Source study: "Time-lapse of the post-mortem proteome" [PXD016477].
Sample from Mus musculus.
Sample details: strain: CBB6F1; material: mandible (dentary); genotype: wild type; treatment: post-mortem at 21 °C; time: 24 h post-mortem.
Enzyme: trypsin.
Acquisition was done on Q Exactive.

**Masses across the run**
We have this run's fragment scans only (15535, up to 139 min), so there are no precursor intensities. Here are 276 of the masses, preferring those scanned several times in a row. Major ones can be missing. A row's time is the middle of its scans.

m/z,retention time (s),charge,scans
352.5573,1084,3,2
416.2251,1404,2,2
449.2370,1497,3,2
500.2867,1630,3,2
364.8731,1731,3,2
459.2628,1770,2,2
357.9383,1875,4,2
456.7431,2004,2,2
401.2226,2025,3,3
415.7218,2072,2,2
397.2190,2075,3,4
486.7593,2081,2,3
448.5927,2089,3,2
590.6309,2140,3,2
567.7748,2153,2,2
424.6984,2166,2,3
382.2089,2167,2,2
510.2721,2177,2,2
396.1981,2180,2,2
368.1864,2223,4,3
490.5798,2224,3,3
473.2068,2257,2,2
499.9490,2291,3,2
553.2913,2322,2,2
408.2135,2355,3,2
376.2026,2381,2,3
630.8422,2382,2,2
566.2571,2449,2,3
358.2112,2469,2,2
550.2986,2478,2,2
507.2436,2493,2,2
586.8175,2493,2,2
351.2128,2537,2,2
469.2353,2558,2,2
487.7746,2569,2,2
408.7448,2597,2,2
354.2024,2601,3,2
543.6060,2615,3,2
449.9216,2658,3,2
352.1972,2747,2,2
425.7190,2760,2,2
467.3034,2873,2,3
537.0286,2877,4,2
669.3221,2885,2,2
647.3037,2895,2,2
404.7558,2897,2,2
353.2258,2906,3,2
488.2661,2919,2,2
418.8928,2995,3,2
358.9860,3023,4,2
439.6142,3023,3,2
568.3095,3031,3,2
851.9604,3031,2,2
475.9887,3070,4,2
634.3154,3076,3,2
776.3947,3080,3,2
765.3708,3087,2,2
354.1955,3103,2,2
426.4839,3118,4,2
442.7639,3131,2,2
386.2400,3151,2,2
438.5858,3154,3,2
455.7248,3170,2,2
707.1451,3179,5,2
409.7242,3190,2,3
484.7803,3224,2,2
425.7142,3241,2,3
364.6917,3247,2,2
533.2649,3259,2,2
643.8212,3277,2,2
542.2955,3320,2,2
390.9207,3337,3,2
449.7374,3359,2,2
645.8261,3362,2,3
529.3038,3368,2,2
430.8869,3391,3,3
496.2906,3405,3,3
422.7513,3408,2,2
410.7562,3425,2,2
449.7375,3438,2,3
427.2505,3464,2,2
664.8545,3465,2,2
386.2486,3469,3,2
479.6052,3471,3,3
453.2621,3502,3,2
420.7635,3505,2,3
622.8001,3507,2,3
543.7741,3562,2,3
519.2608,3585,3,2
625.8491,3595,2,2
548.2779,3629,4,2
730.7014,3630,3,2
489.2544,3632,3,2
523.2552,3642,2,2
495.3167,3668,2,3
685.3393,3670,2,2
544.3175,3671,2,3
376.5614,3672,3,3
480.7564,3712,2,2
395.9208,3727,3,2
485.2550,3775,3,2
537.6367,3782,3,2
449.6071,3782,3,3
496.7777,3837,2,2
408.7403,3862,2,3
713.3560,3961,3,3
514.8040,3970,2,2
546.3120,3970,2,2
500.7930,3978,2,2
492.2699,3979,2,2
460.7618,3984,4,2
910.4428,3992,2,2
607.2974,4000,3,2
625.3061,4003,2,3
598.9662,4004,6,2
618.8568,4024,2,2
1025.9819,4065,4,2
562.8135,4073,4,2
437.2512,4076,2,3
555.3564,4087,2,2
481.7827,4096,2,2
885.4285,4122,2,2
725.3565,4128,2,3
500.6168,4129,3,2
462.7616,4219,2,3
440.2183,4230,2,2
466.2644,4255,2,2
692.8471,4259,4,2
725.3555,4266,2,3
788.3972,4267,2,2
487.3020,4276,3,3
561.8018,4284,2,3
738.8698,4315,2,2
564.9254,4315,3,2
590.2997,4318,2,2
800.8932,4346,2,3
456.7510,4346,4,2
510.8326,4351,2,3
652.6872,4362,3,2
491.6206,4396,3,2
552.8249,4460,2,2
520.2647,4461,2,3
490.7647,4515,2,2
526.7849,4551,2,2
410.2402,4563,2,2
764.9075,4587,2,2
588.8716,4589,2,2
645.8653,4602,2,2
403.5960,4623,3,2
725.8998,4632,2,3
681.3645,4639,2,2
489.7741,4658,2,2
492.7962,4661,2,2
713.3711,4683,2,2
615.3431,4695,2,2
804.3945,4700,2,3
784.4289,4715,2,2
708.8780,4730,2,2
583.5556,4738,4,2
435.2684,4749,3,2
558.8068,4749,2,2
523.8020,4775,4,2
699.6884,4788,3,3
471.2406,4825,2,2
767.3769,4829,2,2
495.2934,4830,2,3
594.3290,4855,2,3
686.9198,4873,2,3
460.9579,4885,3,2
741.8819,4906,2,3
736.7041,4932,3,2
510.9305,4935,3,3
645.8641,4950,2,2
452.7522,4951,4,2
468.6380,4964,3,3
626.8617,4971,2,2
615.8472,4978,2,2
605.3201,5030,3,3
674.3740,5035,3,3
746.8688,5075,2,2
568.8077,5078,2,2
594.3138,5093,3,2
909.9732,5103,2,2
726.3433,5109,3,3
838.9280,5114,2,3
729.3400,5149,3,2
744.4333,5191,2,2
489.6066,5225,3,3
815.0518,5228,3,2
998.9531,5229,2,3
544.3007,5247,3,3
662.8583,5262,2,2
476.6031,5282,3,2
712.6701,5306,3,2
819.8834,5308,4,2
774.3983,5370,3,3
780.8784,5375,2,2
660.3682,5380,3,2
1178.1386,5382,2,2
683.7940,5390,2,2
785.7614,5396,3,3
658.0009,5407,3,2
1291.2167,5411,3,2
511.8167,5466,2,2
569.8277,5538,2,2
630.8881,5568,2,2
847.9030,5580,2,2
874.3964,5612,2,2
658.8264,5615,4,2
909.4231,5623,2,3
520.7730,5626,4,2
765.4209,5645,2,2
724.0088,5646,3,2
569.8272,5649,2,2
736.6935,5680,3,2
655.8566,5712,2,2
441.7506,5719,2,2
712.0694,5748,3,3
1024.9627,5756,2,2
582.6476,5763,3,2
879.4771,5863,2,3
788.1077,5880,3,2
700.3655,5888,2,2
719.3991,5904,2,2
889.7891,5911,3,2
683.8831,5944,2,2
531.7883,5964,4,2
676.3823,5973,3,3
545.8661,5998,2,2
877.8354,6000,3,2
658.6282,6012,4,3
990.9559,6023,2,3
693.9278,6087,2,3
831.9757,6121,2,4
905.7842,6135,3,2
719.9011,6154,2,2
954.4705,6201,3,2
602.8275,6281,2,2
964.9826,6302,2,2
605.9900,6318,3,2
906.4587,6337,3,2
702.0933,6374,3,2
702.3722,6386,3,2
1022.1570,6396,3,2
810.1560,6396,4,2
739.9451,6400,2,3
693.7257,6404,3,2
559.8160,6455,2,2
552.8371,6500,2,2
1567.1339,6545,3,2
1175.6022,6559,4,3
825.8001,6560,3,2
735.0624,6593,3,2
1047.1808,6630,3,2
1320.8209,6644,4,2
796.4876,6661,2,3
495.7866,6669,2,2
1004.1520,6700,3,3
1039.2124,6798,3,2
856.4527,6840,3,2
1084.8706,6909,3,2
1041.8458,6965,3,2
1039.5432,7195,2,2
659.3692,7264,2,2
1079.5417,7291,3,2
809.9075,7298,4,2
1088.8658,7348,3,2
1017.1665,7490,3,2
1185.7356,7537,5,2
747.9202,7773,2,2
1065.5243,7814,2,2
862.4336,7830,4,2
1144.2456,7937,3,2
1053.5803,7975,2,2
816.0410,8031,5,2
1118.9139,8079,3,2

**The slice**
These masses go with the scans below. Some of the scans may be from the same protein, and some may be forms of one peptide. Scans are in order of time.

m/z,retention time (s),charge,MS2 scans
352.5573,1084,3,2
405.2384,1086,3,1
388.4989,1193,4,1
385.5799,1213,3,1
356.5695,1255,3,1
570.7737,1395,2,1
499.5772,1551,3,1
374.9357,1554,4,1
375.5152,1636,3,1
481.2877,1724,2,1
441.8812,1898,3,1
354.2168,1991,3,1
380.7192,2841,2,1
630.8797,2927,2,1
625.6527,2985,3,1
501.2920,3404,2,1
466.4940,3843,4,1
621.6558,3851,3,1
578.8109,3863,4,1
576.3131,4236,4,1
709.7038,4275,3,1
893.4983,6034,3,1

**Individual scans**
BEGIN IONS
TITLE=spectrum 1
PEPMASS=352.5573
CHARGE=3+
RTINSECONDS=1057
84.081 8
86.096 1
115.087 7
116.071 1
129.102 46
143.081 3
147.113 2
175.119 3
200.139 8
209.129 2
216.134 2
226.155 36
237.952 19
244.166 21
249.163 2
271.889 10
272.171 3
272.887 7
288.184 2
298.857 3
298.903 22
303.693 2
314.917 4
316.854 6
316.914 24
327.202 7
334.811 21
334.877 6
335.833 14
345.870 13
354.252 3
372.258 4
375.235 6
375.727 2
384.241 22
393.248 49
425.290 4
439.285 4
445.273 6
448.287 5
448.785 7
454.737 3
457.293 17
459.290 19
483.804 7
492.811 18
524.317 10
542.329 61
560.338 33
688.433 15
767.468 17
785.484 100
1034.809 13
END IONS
Likeliest peptide: AAKPKTSKPK
Match probability: 99%
From: Histone H1.4 (H1-4, P43274)
Peak assignments:
147.113: y1
244.166: y2
372.258: y3
459.290: y4
560.338: y5
688.433: y6
785.484: y7
393.248: y7(2+)
457.293: y8(2+)
492.811: y9(2+)
143.081: b2
129.102: y1-18
226.155: y2-18
542.329: y5-18
767.468: y7-18
384.241: y7-18(2+)
448.287: y8-18(2+)
448.785: y8-17(2+)
483.804: y9-18(2+)
115.087: a2
200.139: AK internal
216.134: SK internal
327.202: PKT internal
445.273: KTSK internal
84.081: K-17 immonium

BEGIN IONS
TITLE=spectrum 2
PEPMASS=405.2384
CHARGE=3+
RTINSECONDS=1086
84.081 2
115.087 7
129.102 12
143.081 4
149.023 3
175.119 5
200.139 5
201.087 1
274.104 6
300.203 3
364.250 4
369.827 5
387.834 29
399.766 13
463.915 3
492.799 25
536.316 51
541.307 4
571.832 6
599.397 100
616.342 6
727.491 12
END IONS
Likeliest peptide: AASGEAKPKAKR
Match probability: 99%
From: Histone H1.4 (H1-4, P43274)
Peak assignments:
175.119: y1
599.397: y5
300.203: y5(2+)
727.491: y6
364.250: y6(2+)
399.766: y7(2+)
492.799: y9(2+)
536.316: y10(2+)
571.832: y11(2+)
143.081: b2
115.087: a2
200.139: AK internal
201.087: EA internal
274.104: SGE internal
84.081: K-17 immonium

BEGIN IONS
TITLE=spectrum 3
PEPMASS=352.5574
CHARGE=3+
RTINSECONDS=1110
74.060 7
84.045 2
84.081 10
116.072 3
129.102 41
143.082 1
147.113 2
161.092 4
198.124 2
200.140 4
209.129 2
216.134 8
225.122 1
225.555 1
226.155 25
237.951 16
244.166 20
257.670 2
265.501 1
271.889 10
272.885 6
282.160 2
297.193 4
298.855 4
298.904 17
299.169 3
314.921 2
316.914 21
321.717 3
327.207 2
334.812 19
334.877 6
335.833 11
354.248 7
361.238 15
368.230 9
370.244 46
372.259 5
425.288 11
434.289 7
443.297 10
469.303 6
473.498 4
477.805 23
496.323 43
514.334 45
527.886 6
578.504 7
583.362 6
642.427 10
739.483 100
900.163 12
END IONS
Likeliest peptide: TSKPKAAKPK
Match probability: 99%
From: Histone H1.4 (H1-4, P43274)
Peak assignments:
147.113: y1
74.060: y1(2+)
244.166: y2
372.259: y3
443.297: y4
514.334: y5
257.670: y5(2+)
642.427: y6
321.717: y6(2+)
739.483: y7
370.244: y7(2+)
434.289: y8(2+)
477.805: y9(2+)
129.102: y1-18
226.155: y2-18
354.248: y3-18
425.288: y4-18
299.169: b3-18
161.092: a2
143.082: AA internal
198.124: SK-18 internal
200.140: KA internal
216.134: SK internal
297.193: PKA internal
368.230: PKAA internal
496.323: PKAAK internal
84.081: K-17 immonium

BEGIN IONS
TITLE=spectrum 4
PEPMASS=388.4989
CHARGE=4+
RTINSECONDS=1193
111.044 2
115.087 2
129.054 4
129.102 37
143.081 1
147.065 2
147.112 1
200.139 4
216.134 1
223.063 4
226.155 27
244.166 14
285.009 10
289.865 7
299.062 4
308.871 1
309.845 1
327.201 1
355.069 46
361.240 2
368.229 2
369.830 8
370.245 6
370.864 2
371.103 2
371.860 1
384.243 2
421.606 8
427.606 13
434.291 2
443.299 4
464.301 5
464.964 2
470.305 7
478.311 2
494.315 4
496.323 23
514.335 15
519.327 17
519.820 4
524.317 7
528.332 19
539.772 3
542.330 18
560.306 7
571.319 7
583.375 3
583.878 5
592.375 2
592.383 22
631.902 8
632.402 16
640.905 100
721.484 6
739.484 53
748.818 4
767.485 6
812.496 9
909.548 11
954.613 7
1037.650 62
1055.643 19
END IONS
Against scan 3, the neutral mass is about 495.32 Da heavier. Recurring here: scan 3's y1, y2, y4, y5, y7, y7(2+) and y8(2+).
Likeliest peptide: AAKPKTSKPKAAKPK
Match probability: 99%
From: Histone H1.4 (H1-4, P43274)
Peak assignments:
147.112: y1
244.166: y2
443.299: y4
514.335: y5
739.484: y7
370.245: y7(2+)
434.291: y8(2+)
289.865: y8(3+)
954.613: y9
1055.643: y10
528.332: y10(2+)
592.383: y11(2+)
640.905: y12(2+)
427.606: y12(3+)
470.305: y13(3+)
143.081: b2
368.229: b4
496.323: b5
812.496: b8
909.548: b9
1037.650: b10
519.327: b10(2+)
129.102: y1-18
226.155: y2-18
519.820: y10-17(2+)
583.375: y11-18(2+)
631.902: y12-18(2+)
632.402: y12-17(2+)
478.311: b5-18
115.087: a2
384.243: precursor-17(4+)
200.139: AK internal
216.134: SK internal
327.201: PKT internal
542.330: PKTSK internal

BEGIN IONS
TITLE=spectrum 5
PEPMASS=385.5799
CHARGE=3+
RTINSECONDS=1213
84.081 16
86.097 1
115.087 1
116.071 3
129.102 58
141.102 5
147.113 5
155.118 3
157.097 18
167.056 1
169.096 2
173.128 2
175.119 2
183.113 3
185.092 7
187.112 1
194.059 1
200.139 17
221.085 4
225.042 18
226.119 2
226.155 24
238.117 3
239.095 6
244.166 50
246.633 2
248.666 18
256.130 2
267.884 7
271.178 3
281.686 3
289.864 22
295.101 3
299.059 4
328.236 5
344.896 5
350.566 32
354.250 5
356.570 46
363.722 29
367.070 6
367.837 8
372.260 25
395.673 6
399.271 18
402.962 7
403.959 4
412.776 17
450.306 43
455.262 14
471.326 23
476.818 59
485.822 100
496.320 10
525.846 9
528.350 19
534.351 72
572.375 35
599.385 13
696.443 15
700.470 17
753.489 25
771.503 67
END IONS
Likeliest peptide: SPAKAKTVKPK
Match probability: 99%
From: Histone H1.4 (H1-4, P43274)
Peak assignments:
147.113: y1
244.166: y2
372.260: y3
471.326: y4
572.375: y5
700.470: y6
771.503: y7
450.306: y8(2+)
485.822: y9(2+)
534.351: y10(2+)
356.570: y10(3+)
185.092: b2
256.130: b3
455.262: b5
129.102: y1-18
226.155: y2-18
354.250: y3-18
753.489: y7-18
476.818: y9-18(2+)
525.846: y10-17(2+)
238.117: b3-18
157.097: a2
141.102: PA-28 internal
169.096: PA internal
200.139: AK internal
271.178: AKA internal
328.236: KAK internal
399.271: AKAK internal
496.320: PAKAK internal
84.081: K-17 immonium

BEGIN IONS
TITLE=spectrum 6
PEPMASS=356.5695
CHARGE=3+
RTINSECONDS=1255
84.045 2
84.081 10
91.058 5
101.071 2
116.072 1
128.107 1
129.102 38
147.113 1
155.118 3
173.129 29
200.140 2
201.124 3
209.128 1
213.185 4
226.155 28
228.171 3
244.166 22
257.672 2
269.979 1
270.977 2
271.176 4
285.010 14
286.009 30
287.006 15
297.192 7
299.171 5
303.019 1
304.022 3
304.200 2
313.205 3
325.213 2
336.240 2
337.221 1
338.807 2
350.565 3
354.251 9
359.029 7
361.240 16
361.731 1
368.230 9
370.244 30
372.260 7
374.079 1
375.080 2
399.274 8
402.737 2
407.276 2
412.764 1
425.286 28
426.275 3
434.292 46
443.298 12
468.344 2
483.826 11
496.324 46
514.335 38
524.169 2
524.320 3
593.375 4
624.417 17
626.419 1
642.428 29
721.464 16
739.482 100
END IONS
Likeliest peptide: TVKPKAAKPK
Match probability: 99%
From: Histone H1.4 (H1-4, P43274)
Peak assignments:
147.113: y1
244.166: y2
372.260: y3
443.298: y4
514.335: y5
257.672: y5(2+)
642.428: y6
739.482: y7
370.244: y7(2+)
434.292: y8(2+)
483.826: y9(2+)
201.124: b2
426.275: b4
313.205: b6(2+)
129.102: y1-18
226.155: y2-18
354.251: y3-18
425.286: y4-18
361.731: y7-17(2+)
304.200: b6-18(2+)
173.129: a2
350.565: precursor-18(3+)
200.140: KA internal
228.171: VK internal
271.176: KAA internal
297.192: PKA internal
368.230: PKAA internal
399.274: KAAK internal
496.324: PKAAK internal
593.375: PKAAKP internal
84.081: K-17 immonium

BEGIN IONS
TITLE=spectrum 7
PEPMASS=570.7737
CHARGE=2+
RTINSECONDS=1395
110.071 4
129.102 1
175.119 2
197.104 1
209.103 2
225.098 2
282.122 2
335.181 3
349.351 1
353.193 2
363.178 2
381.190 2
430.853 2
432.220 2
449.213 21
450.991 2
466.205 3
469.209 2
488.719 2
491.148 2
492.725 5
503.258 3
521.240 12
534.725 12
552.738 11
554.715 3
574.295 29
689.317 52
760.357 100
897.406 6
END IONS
Likeliest peptide: VGSHADAAQER
Match probability: 99%
From: Caveolae-associated protein 3 (Cavin3, Q91VJ2)
Peak assignments:
175.119: y1
432.220: y3
503.258: y4
574.295: y5
689.317: y6
760.357: y7
897.406: y8
449.213: y8(2+)
492.725: y9(2+)
521.240: y10(2+)
381.190: b4
363.178: b4-18
129.102: a2
353.193: a4
197.104: SH-28 internal
209.103: HA internal
225.098: SH internal
282.122: GSH internal
110.071: H immonium

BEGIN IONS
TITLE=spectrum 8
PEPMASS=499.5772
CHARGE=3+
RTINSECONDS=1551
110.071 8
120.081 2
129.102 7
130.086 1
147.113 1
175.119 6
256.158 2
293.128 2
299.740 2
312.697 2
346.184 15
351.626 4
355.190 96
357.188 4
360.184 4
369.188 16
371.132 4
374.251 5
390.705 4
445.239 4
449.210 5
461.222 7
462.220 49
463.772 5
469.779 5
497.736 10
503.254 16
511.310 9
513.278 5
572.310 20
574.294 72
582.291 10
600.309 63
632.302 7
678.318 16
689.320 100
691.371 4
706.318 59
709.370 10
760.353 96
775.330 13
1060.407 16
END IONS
Relative to scan 7, the neutral mass is about 356.18 Da heavier. Recurring here: that scan's y1, y4, y5, y6, y7 and y8(2+).
Likeliest peptide: AERVGSHADAAQER
Match probability: 99%
From: Caveolae-associated protein 3 (Cavin3, Q91VJ2)
Peak assignments:
175.119: y1
503.254: y4
574.294: y5
689.320: y6
760.353: y7
449.210: y8(2+)
357.188: b3
513.278: b5
600.309: b6
369.188: b7(2+)
462.220: b9(2+)
497.736: b10(2+)
582.291: b6-18
360.184: b7-18(2+)
572.310: a6
110.071: H immonium

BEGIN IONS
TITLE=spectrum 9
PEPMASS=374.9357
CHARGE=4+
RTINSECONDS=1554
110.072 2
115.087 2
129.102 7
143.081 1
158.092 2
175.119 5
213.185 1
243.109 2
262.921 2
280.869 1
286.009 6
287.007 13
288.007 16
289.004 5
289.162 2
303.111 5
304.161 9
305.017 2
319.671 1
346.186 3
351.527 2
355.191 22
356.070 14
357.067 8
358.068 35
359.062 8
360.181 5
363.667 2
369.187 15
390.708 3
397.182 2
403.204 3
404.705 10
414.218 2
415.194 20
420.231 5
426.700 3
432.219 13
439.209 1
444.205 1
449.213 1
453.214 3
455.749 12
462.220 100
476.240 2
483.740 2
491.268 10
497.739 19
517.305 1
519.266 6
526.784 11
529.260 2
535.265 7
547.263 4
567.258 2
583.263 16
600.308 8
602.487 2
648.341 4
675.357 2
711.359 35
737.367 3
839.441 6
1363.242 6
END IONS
The same neutral mass as scan 8, at another charge and at about the same time. The peaks in common include scan 8's b6, b7(2+), b9(2+), b10(2+), y1 and y8(2+).
Likeliest peptide: AERVGSHADAAQER
Match probability: 99%
From: Caveolae-associated protein 3 (Cavin3, Q91VJ2)
Peak assignments:
175.119: y1
304.161: y2
432.219: y3
449.213: y8(2+)
600.308: b6
737.367: b7
369.187: b7(2+)
404.705: b8(2+)
462.220: b9(2+)
497.739: b10(2+)
158.092: y1-17
415.194: y3-17
360.181: b7-18(2+)
453.214: b9-18(2+)
115.087: AA-28 internal
143.081: AA internal
110.072: H immonium

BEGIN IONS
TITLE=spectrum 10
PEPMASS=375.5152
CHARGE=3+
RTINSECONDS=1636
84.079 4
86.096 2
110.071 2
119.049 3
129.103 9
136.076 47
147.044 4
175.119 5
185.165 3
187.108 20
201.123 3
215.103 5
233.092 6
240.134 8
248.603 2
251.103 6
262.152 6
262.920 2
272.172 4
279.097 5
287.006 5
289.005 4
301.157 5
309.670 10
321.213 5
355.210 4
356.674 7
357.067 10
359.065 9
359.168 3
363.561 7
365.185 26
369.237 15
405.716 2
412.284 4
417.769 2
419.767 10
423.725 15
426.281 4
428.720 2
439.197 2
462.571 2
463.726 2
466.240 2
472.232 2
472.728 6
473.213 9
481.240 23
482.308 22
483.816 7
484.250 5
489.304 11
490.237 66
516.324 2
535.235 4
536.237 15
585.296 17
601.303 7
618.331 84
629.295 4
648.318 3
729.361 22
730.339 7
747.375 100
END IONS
Likeliest peptide: YDVEKNNSR
Match probability: 99%
From: Histone H1.4 (H1-4, P43274) (or a close relative)
Peak assignments:
175.119: y1
262.152: y2
490.237: y4
618.331: y5
309.670: y5(2+)
747.375: y6
423.725: y7(2+)
481.240: y8(2+)
279.097: b2
359.168: y3-17
473.213: y4-17
601.303: y5-17
301.157: y5-17(2+)
729.361: y6-18
365.185: y6-18(2+)
472.728: y8-17(2+)
251.103: a2
187.108: DV-28 internal
215.103: DV internal
136.076: Y immonium

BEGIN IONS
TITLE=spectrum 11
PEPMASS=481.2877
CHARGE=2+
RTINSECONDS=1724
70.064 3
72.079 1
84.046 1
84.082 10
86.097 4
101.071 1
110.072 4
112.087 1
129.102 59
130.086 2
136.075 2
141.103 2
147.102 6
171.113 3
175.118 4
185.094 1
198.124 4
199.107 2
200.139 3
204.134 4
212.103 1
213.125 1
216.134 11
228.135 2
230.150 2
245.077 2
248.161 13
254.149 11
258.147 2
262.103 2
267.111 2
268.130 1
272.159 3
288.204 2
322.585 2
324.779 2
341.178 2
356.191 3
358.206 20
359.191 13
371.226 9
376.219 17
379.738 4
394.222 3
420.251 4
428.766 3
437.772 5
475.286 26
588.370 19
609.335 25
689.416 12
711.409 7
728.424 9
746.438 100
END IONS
Likeliest peptide: SKGTLVQTK
Match probability: 99%
From: Histone H1.4 (H1-4, P43274) (or a close relative)
Peak assignments:
248.161: y2
376.219: y3
475.286: y4
588.370: y5
689.416: y6
746.438: y7
437.772: y8(2+)
216.134: b2
129.102: y1-18
130.086: y1-17
230.150: y2-18
358.206: y3-18
359.191: y3-17
728.424: y7-18
428.766: y8-18(2+)
198.124: b2-18
199.107: b2-17
356.191: b4-18
200.139: VQ-28 internal
228.135: VQ internal
254.149: GTL-18 internal
272.159: GTL internal
371.226: GTLV internal
72.079: V immonium
84.082: K-17 immonium
86.097: L/I immonium
101.071: Q immonium

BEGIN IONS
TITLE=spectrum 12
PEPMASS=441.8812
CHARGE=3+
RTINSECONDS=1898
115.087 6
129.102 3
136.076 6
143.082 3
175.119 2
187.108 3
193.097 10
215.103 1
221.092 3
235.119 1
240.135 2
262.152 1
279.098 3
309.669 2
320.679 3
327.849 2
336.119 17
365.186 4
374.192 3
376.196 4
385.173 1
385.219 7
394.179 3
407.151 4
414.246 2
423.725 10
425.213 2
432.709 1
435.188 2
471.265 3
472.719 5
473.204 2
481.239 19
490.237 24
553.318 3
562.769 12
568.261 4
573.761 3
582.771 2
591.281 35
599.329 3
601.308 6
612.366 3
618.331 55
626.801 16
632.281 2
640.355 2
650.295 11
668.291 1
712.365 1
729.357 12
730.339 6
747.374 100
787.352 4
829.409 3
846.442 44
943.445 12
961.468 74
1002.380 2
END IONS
Relative to scan 10, this peptide measures about 199.10 Da heavier. The peaks in common include that scan's y1, y2, y4, y5, y5(2+), y6, y7(2+) and y8(2+).
Likeliest peptide: AAGYDVEKNNSR
Match probability: 99%
From: Histone H1.4 (H1-4, P43274) (or a close relative)
Peak assignments:
175.119: y1
262.152: y2
376.196: y3
490.237: y4
618.331: y5
309.669: y5(2+)
747.374: y6
374.192: y6(2+)
846.442: y7
423.725: y7(2+)
961.468: y8
481.239: y8(2+)
562.769: y9(2+)
591.281: y10(2+)
626.801: y11(2+)
143.082: b2
601.308: y5-17
365.186: y6-18(2+)
829.409: y7-17
582.771: y10-17(2+)
115.087: a2
187.108: DV-28 internal
193.097: GY-28 internal
215.103: DV internal
221.092: GY internal
279.098: YD internal
336.119: GYD internal
435.188: GYDV internal
136.076: Y immonium

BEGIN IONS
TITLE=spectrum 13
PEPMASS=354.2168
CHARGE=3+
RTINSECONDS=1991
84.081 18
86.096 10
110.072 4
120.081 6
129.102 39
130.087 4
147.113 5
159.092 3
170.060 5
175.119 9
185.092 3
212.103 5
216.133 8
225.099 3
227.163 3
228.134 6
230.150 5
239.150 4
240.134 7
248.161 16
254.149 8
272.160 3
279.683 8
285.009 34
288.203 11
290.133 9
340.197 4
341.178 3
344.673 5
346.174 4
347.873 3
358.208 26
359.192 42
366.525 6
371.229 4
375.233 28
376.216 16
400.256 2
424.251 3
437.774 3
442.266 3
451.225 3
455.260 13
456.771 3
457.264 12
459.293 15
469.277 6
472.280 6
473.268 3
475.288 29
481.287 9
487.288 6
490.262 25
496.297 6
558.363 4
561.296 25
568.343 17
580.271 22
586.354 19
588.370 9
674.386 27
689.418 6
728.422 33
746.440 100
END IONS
Compared with scan 11, this peptide measures about 99.07 Da heavier. Recurring here: that scan's y2, y3, y4, y5, y6, y7 and y8(2+).
Likeliest peptide: VSKGTLVQTK
Match probability: 99%
From: Histone H1.4 (H1-4, P43274) (or a close relative)
Peak assignments:
147.113: y1
248.161: y2
376.216: y3
475.288: y4
588.370: y5
689.418: y6
746.440: y7
437.774: y8(2+)
481.287: y9(2+)
473.268: b5
586.354: b6
129.102: y1-18
130.087: y1-17
230.150: y2-18
358.208: y3-18
359.192: y3-17
728.422: y7-18
472.280: y9-18(2+)
455.260: b5-18
228.134: b5-18(2+)
568.343: b6-18
558.363: a6
216.133: SK internal
254.149: GTL-18 internal
272.160: GTL internal
371.229: GTLV internal
400.256: KGTL internal
442.266: TLVQ internal
84.081: K-17 immonium
86.096: L/I immonium

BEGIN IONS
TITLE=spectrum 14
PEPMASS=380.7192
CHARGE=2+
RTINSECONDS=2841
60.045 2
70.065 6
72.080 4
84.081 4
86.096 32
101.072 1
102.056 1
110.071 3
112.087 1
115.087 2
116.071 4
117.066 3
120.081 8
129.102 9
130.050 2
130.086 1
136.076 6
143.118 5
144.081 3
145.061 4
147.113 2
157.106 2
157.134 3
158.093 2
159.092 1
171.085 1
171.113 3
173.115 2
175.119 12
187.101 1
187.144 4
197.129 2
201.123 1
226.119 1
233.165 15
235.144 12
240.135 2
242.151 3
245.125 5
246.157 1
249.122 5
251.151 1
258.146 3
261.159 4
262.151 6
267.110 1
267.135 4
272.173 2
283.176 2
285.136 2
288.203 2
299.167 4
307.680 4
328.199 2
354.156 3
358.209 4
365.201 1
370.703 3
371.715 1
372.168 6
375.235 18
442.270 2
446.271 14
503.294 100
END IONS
Likeliest peptide: SGLGALSR
Match probability: 99%
From: Caveolae-associated protein 3 (Cavin3, Q91VJ2)
Peak assignments:
175.119: y1
262.151: y2
375.235: y3
446.271: y4
503.294: y5
145.061: b2
258.146: b3
158.093: y1-17
245.125: y2-17
358.209: y3-17
328.199: y7-18(2+)
240.135: b3-18
60.045: a1
117.066: a2
371.715: precursor-18(2+)
143.118: GL-28 internal
171.113: GL internal
201.123: LS internal
242.151: LGA internal
86.096: L/I immonium
112.087: R-17 immonium

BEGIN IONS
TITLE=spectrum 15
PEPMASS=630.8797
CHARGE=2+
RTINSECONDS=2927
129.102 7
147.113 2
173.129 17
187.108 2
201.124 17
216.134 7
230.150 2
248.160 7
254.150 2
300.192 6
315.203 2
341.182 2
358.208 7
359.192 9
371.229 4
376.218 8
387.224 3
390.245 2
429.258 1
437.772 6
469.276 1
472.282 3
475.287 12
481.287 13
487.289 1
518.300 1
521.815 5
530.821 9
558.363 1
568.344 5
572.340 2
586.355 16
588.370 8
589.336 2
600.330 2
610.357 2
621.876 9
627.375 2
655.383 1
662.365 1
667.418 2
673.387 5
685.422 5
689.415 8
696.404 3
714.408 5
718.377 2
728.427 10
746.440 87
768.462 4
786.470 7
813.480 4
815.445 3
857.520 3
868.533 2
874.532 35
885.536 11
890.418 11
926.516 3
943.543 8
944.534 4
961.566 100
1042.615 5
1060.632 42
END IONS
Against scan 13, the neutral mass is about 200.12 Da heavier. Shared peaks include scan 13's y2, y3, y4, y5, y6, y7, y8(2+) and y9(2+). Shifted by that mass: scan 13's b5 to 673.387 (b7 here), b6 to 786.470 (b8 here).
Likeliest peptide: SLVSKGTLVQTK
Match probability: 99%
From: Histone H1.4 (H1-4, P43274) (or a close relative)
Peak assignments:
147.113: y1
248.160: y2
376.218: y3
475.287: y4
588.370: y5
689.415: y6
746.440: y7
874.532: y8
437.772: y8(2+)
961.566: y9
481.287: y9(2+)
1060.632: y10
530.821: y10(2+)
201.124: b2
300.192: b3
387.224: b4
572.340: b6
673.387: b7
786.470: b8
885.536: b9
129.102: y1-18
230.150: y2-18
358.208: y3-18
359.192: y3-17
728.427: y7-18
429.258: y8-17(2+)
944.534: y9-17
472.282: y9-18(2+)
1042.615: y10-18
521.815: y10-18(2+)
655.383: b7-18
768.462: b8-18
173.129: a2
621.876: precursor-18(2+)
187.108: VS internal
216.134: SK internal
315.203: VSK internal
371.229: GTLV internal

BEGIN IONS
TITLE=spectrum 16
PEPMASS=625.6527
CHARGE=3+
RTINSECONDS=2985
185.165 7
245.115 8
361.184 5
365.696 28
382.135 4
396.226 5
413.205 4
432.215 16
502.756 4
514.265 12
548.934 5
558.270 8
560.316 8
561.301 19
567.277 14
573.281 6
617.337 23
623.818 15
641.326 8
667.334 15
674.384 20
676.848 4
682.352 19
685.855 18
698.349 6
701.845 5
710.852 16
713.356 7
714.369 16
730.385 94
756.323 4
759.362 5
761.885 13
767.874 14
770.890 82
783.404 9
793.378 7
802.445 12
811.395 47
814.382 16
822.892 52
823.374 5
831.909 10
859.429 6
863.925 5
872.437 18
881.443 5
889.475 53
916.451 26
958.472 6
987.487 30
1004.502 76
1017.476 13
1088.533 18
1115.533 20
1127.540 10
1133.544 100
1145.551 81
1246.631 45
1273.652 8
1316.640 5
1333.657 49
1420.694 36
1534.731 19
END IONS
Likeliest peptide: IVQNSSLEDSQIEKER
Match probability: 99%
From: Cytochrome b-c1 complex subunit 1, mitochondrial (Uqcrc1, Q9CZ13)
Peak assignments:
561.301: y4
674.384: y5
802.445: y6
889.475: y7
1004.502: y8
502.756: y8(2+)
1133.544: y9
567.277: y9(2+)
1246.631: y10
623.818: y10(2+)
1333.657: y11
667.334: y11(2+)
1420.694: y12
710.852: y12(2+)
1534.731: y13
767.874: y13(2+)
831.909: y14(2+)
881.443: y15(2+)
1115.533: y9-18
558.270: y9-18(2+)
1316.640: y11-17
701.845: y12-18(2+)
759.362: y13-17(2+)
822.892: y14-18(2+)
185.165: a2

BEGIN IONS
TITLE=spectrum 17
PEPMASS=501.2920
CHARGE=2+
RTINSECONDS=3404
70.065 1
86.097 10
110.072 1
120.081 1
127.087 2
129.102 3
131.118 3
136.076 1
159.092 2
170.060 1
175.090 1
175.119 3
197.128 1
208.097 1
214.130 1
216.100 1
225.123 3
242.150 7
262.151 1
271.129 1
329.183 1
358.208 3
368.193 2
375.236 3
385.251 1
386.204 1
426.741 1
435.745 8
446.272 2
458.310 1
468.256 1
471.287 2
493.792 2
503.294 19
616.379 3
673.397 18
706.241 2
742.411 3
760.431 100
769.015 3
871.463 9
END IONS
Compared with scan 14, the neutral mass is about 241.15 Da heavier. Recurring here: that scan's y1, y2, y3, y4 and y5. Shifted by that mass: that scan's b2 to 386.204 (b4 here).
Likeliest peptide: IQSGLGALSR
Match probability: 99%
From: Caveolae-associated protein 3 (Cavin3, Q91VJ2)
Peak assignments:
175.119: y1
262.151: y2
375.236: y3
446.272: y4
503.294: y5
616.379: y6
673.397: y7
760.431: y8
242.150: b2
329.183: b3
386.204: b4
358.208: y3-17
871.463: y9-17
435.745: y9-18(2+)
225.123: b2-17
368.193: b4-18
86.097: L/I immonium

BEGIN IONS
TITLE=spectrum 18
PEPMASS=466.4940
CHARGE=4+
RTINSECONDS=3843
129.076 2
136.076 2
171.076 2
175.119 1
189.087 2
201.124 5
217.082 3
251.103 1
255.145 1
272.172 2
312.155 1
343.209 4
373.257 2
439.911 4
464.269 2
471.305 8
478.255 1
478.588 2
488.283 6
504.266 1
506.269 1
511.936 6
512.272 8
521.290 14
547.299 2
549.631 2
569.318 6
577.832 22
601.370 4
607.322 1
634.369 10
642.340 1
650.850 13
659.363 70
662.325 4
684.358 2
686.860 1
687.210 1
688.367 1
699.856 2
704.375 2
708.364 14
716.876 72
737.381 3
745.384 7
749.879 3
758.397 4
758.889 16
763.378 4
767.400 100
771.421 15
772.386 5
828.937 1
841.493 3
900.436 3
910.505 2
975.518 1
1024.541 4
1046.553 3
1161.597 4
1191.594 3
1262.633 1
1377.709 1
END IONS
Likeliest peptide: TDLTDYLNRHYKAPR
Match probability: 99%
From: Cytochrome b-c1 complex subunit 1, mitochondrial (Uqcrc1, Q9CZ13)
Peak assignments:
175.119: y1
272.172: y2
343.209: y3
471.305: y4
634.369: y5
771.421: y6
464.269: y7(2+)
521.290: y8(2+)
577.832: y9(2+)
659.363: y10(2+)
439.911: y10(3+)
716.876: y11(2+)
478.255: y11(3+)
767.400: y12(2+)
511.936: y12(3+)
549.631: y13(3+)
217.082: b2
255.145: y2-17
910.505: y7-17
1024.541: y8-17
569.318: y9-17(2+)
650.850: y10-17(2+)
708.364: y11-17(2+)
758.397: y12-18(2+)
758.889: y12-17(2+)
312.155: b3-18
189.087: a2
547.299: YLNR internal
136.076: Y immonium
478.588: y11(3+) M+1
512.272: y12(3+) M+1

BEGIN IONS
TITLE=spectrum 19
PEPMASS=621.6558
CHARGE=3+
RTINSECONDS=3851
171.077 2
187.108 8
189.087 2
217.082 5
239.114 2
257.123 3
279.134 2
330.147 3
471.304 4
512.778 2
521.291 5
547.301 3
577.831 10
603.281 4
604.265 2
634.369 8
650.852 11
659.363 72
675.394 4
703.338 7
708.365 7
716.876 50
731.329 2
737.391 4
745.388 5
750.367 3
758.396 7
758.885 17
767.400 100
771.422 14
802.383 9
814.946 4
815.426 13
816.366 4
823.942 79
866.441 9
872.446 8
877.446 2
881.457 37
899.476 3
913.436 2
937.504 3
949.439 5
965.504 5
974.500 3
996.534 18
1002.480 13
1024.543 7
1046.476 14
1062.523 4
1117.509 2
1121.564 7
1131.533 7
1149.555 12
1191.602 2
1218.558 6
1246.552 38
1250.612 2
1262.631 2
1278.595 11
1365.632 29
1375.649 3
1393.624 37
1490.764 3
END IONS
The same neutral mass as scan 18, at another charge and at about the same time. Shared peaks include that scan's y4, y5, y6, y8(2+), y9(2+), y10(2+), y11(2+) and y12(2+).
Likeliest peptide: TDLTDYLNRHYKAPR
Match probability: 99%
From: Cytochrome b-c1 complex subunit 1, mitochondrial (Uqcrc1, Q9CZ13)
Peak assignments:
471.304: y4
634.369: y5
771.422: y6
521.291: y8(2+)
577.831: y9(2+)
659.363: y10(2+)
716.876: y11(2+)
767.400: y12(2+)
823.942: y13(2+)
881.457: y14(2+)
217.082: b2
1024.543: y8-17
512.778: y8-17(2+)
650.852: y10-17(2+)
708.365: y11-17(2+)
758.396: y12-18(2+)
758.885: y12-17(2+)
815.426: y13-17(2+)
872.446: y14-18(2+)
189.087: a2
547.301: YLNR internal

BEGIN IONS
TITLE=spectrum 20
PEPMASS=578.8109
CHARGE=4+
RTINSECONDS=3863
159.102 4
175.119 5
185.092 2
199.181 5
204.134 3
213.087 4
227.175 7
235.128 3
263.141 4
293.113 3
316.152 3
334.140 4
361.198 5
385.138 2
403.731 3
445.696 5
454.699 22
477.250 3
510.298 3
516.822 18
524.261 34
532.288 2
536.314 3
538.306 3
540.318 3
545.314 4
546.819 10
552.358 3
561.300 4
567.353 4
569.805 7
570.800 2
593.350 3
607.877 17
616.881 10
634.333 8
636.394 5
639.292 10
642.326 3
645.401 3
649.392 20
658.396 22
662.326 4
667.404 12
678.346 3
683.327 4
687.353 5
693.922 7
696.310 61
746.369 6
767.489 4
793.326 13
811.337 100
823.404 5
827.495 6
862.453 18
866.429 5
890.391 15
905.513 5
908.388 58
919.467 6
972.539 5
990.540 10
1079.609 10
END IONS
Likeliest peptide: ILVKGIRHDVTTAPDGDYWR
Match probability: 99%
From: Carboxypeptidase Z (Cpz, Q8R4V4)
Peak assignments:
175.119: y1
361.198: y2
524.261: y3
639.292: y4
696.310: y5
811.337: y6
908.388: y7
454.699: y7(2+)
227.175: b2
516.822: b9(2+)
616.881: b11(2+)
667.404: b12(2+)
793.326: y6-18
890.391: y7-18
445.696: y7-18(2+)
607.877: b11-18(2+)
658.396: b12-18(2+)
693.922: b13-18(2+)
199.181: a2
185.092: PD-28 internal
213.087: PD internal
316.152: DVT internal
385.138: PDGD internal

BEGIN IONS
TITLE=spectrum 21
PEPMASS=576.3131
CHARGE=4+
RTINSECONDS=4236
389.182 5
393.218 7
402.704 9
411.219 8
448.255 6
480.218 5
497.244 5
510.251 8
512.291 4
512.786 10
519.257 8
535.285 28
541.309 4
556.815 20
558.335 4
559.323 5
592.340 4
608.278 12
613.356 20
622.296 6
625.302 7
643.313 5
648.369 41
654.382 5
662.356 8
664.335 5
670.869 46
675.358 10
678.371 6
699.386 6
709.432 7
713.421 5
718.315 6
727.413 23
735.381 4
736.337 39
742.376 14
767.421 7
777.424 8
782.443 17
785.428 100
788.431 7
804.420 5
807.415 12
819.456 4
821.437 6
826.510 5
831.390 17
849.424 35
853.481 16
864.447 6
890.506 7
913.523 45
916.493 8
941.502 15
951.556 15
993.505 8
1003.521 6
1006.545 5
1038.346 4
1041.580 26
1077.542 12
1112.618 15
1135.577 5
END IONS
Likeliest peptide: GGVEHQQLLDLAQKHLSSVSR
Match probability: 99%
From: Cytochrome b-c1 complex subunit 1, mitochondrial (Uqcrc1, Q9CZ13)
Peak assignments:
448.255: y4
535.285: y5
648.369: y6
785.428: y7
393.218: y7(2+)
913.523: y8
1041.580: y9
1112.618: y10
556.815: y10(2+)
613.356: y11(2+)
670.869: y12(2+)
727.413: y13(2+)
480.218: b5
608.278: b6
736.337: b7
849.424: b8
1077.542: b10
767.421: y7-18
512.291: y9-18(2+)
512.786: y9-17(2+)
662.356: y12-17(2+)

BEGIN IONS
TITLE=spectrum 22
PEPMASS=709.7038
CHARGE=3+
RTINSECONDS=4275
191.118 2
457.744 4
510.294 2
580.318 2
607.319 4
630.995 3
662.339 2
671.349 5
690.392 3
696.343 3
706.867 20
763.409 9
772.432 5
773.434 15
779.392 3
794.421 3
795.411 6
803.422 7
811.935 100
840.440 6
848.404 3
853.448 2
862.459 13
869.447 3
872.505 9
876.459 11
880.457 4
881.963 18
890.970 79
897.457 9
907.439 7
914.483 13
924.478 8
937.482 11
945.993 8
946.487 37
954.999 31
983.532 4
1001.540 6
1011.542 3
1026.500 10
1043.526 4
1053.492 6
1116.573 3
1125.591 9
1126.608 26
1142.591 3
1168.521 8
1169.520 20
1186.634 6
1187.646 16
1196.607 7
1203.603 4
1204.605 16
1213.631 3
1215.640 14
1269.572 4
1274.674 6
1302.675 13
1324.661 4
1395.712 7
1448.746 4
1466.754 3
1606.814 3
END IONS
Likeliest peptide: AFQGTPLAQAVEGPSENVRR
Match probability: 99%
From: Cytochrome b-c1 complex subunit 1, mitochondrial (Uqcrc1, Q9CZ13)
Peak assignments:
457.744: y8(2+)
1043.526: y9
1142.591: y10
607.319: y11(2+)
671.349: y12(2+)
706.867: y13(2+)
763.409: y14(2+)
811.935: y15(2+)
862.459: y16(2+)
890.970: y17(2+)
954.999: y18(2+)
914.483: b9
1213.631: b12
840.440: y7-17
1026.500: y9-17
1324.661: y12-17
662.339: y12-18(2+)
1395.712: y13-17
803.422: y15-17(2+)
853.448: y16-18(2+)
881.963: y17-18(2+)
945.993: y18-18(2+)
946.487: y18-17(2+)
897.457: b9-17
1196.607: b12-17
191.118: a2

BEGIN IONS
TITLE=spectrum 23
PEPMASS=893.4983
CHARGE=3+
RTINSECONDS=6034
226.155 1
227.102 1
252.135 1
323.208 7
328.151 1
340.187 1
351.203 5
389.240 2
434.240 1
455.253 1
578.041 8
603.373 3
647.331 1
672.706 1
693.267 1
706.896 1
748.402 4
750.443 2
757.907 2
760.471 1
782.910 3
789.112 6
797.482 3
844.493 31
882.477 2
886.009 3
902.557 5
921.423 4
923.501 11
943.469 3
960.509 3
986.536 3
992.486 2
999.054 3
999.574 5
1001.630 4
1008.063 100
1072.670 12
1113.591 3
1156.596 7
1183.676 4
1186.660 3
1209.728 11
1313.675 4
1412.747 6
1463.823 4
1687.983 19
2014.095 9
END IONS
Likeliest peptide: ALEPGPVPETPAGGPVHAVTVVTLLEK
Match probability: 90%
From: Caveolae-associated protein 3 (Cavin3, Q91VJ2)
Peak assignments:
389.240: y3
603.373: y5
902.557: y8
1001.630: y9
1072.670: y10
1209.728: y11
1687.983: y17
844.493: y17(2+)
1008.063: y20(2+)
789.112: y24(3+)
886.009: y18-18(2+)
999.054: y20-18(2+)
227.102: EP internal
252.135: PGP internal
328.151: PET internal
340.187: LEP internal
351.203: PGPV internal

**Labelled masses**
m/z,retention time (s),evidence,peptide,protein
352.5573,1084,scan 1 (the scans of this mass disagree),AAKPKTSKPK,H1-4
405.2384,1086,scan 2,AASGEAKPKAKR,H1-4
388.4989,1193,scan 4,AAKPKTSKPKAAKPK,H1-4
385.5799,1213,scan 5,SPAKAKTVKPK,H1-4
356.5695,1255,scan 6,TVKPKAAKPK,H1-4
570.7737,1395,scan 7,VGSHADAAQER,Cavin3
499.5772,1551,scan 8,AERVGSHADAAQER,Cavin3
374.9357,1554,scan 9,AERVGSHADAAQER,Cavin3
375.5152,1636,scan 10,YDVEKNNSR,H1-4 (or a close relative)
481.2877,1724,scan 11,SKGTLVQTK,H1-4 (or a close relative)
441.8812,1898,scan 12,AAGYDVEKNNSR,H1-4 (or a close relative)
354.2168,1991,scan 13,VSKGTLVQTK,H1-4 (or a close relative)
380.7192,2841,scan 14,SGLGALSR,Cavin3
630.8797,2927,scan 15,SLVSKGTLVQTK,H1-4 (or a close relative)
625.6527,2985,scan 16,IVQNSSLEDSQIEKER,Uqcrc1
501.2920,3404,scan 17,IQSGLGALSR,Cavin3
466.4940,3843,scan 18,TDLTDYLNRHYKAPR,Uqcrc1
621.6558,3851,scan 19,TDLTDYLNRHYKAPR,Uqcrc1
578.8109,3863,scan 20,ILVKGIRHDVTTAPDGDYWR,Cpz
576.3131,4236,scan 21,GGVEHQQLLDLAQKHLSSVSR,Uqcrc1
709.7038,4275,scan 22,AFQGTPLAQAVEGPSENVRR,Uqcrc1
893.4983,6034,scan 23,ALEPGPVPETPAGGPVHAVTVVTLLEK,Cavin3

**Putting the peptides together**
- Scans 1, 2, 3, 4, 5, 6, 10, 11, 12, 13 and 15: 11 peptides of Histone H1.4 (H1-4, P43274). These scans cover residues 68-79, 86-97, 111-122 and 187-212 of its 219 residues. 5 of the peptides could also come from a close relative.
- Scans 7, 8, 9, 14, 17 and 23: 5 peptides of Caveolae-associated protein 3 (Cavin3, Q91VJ2). These scans cover residues 5-31, 60-69 and 85-98 of its 260 residues.
- Scans 16, 18, 19, 21 and 22: 4 peptides of Cytochrome b-c1 complex subunit 1, mitochondrial (Uqcrc1, Q9CZ13). These scans cover residues 150-165, 191-210, 214-228 and 235-255 of its 480 residues.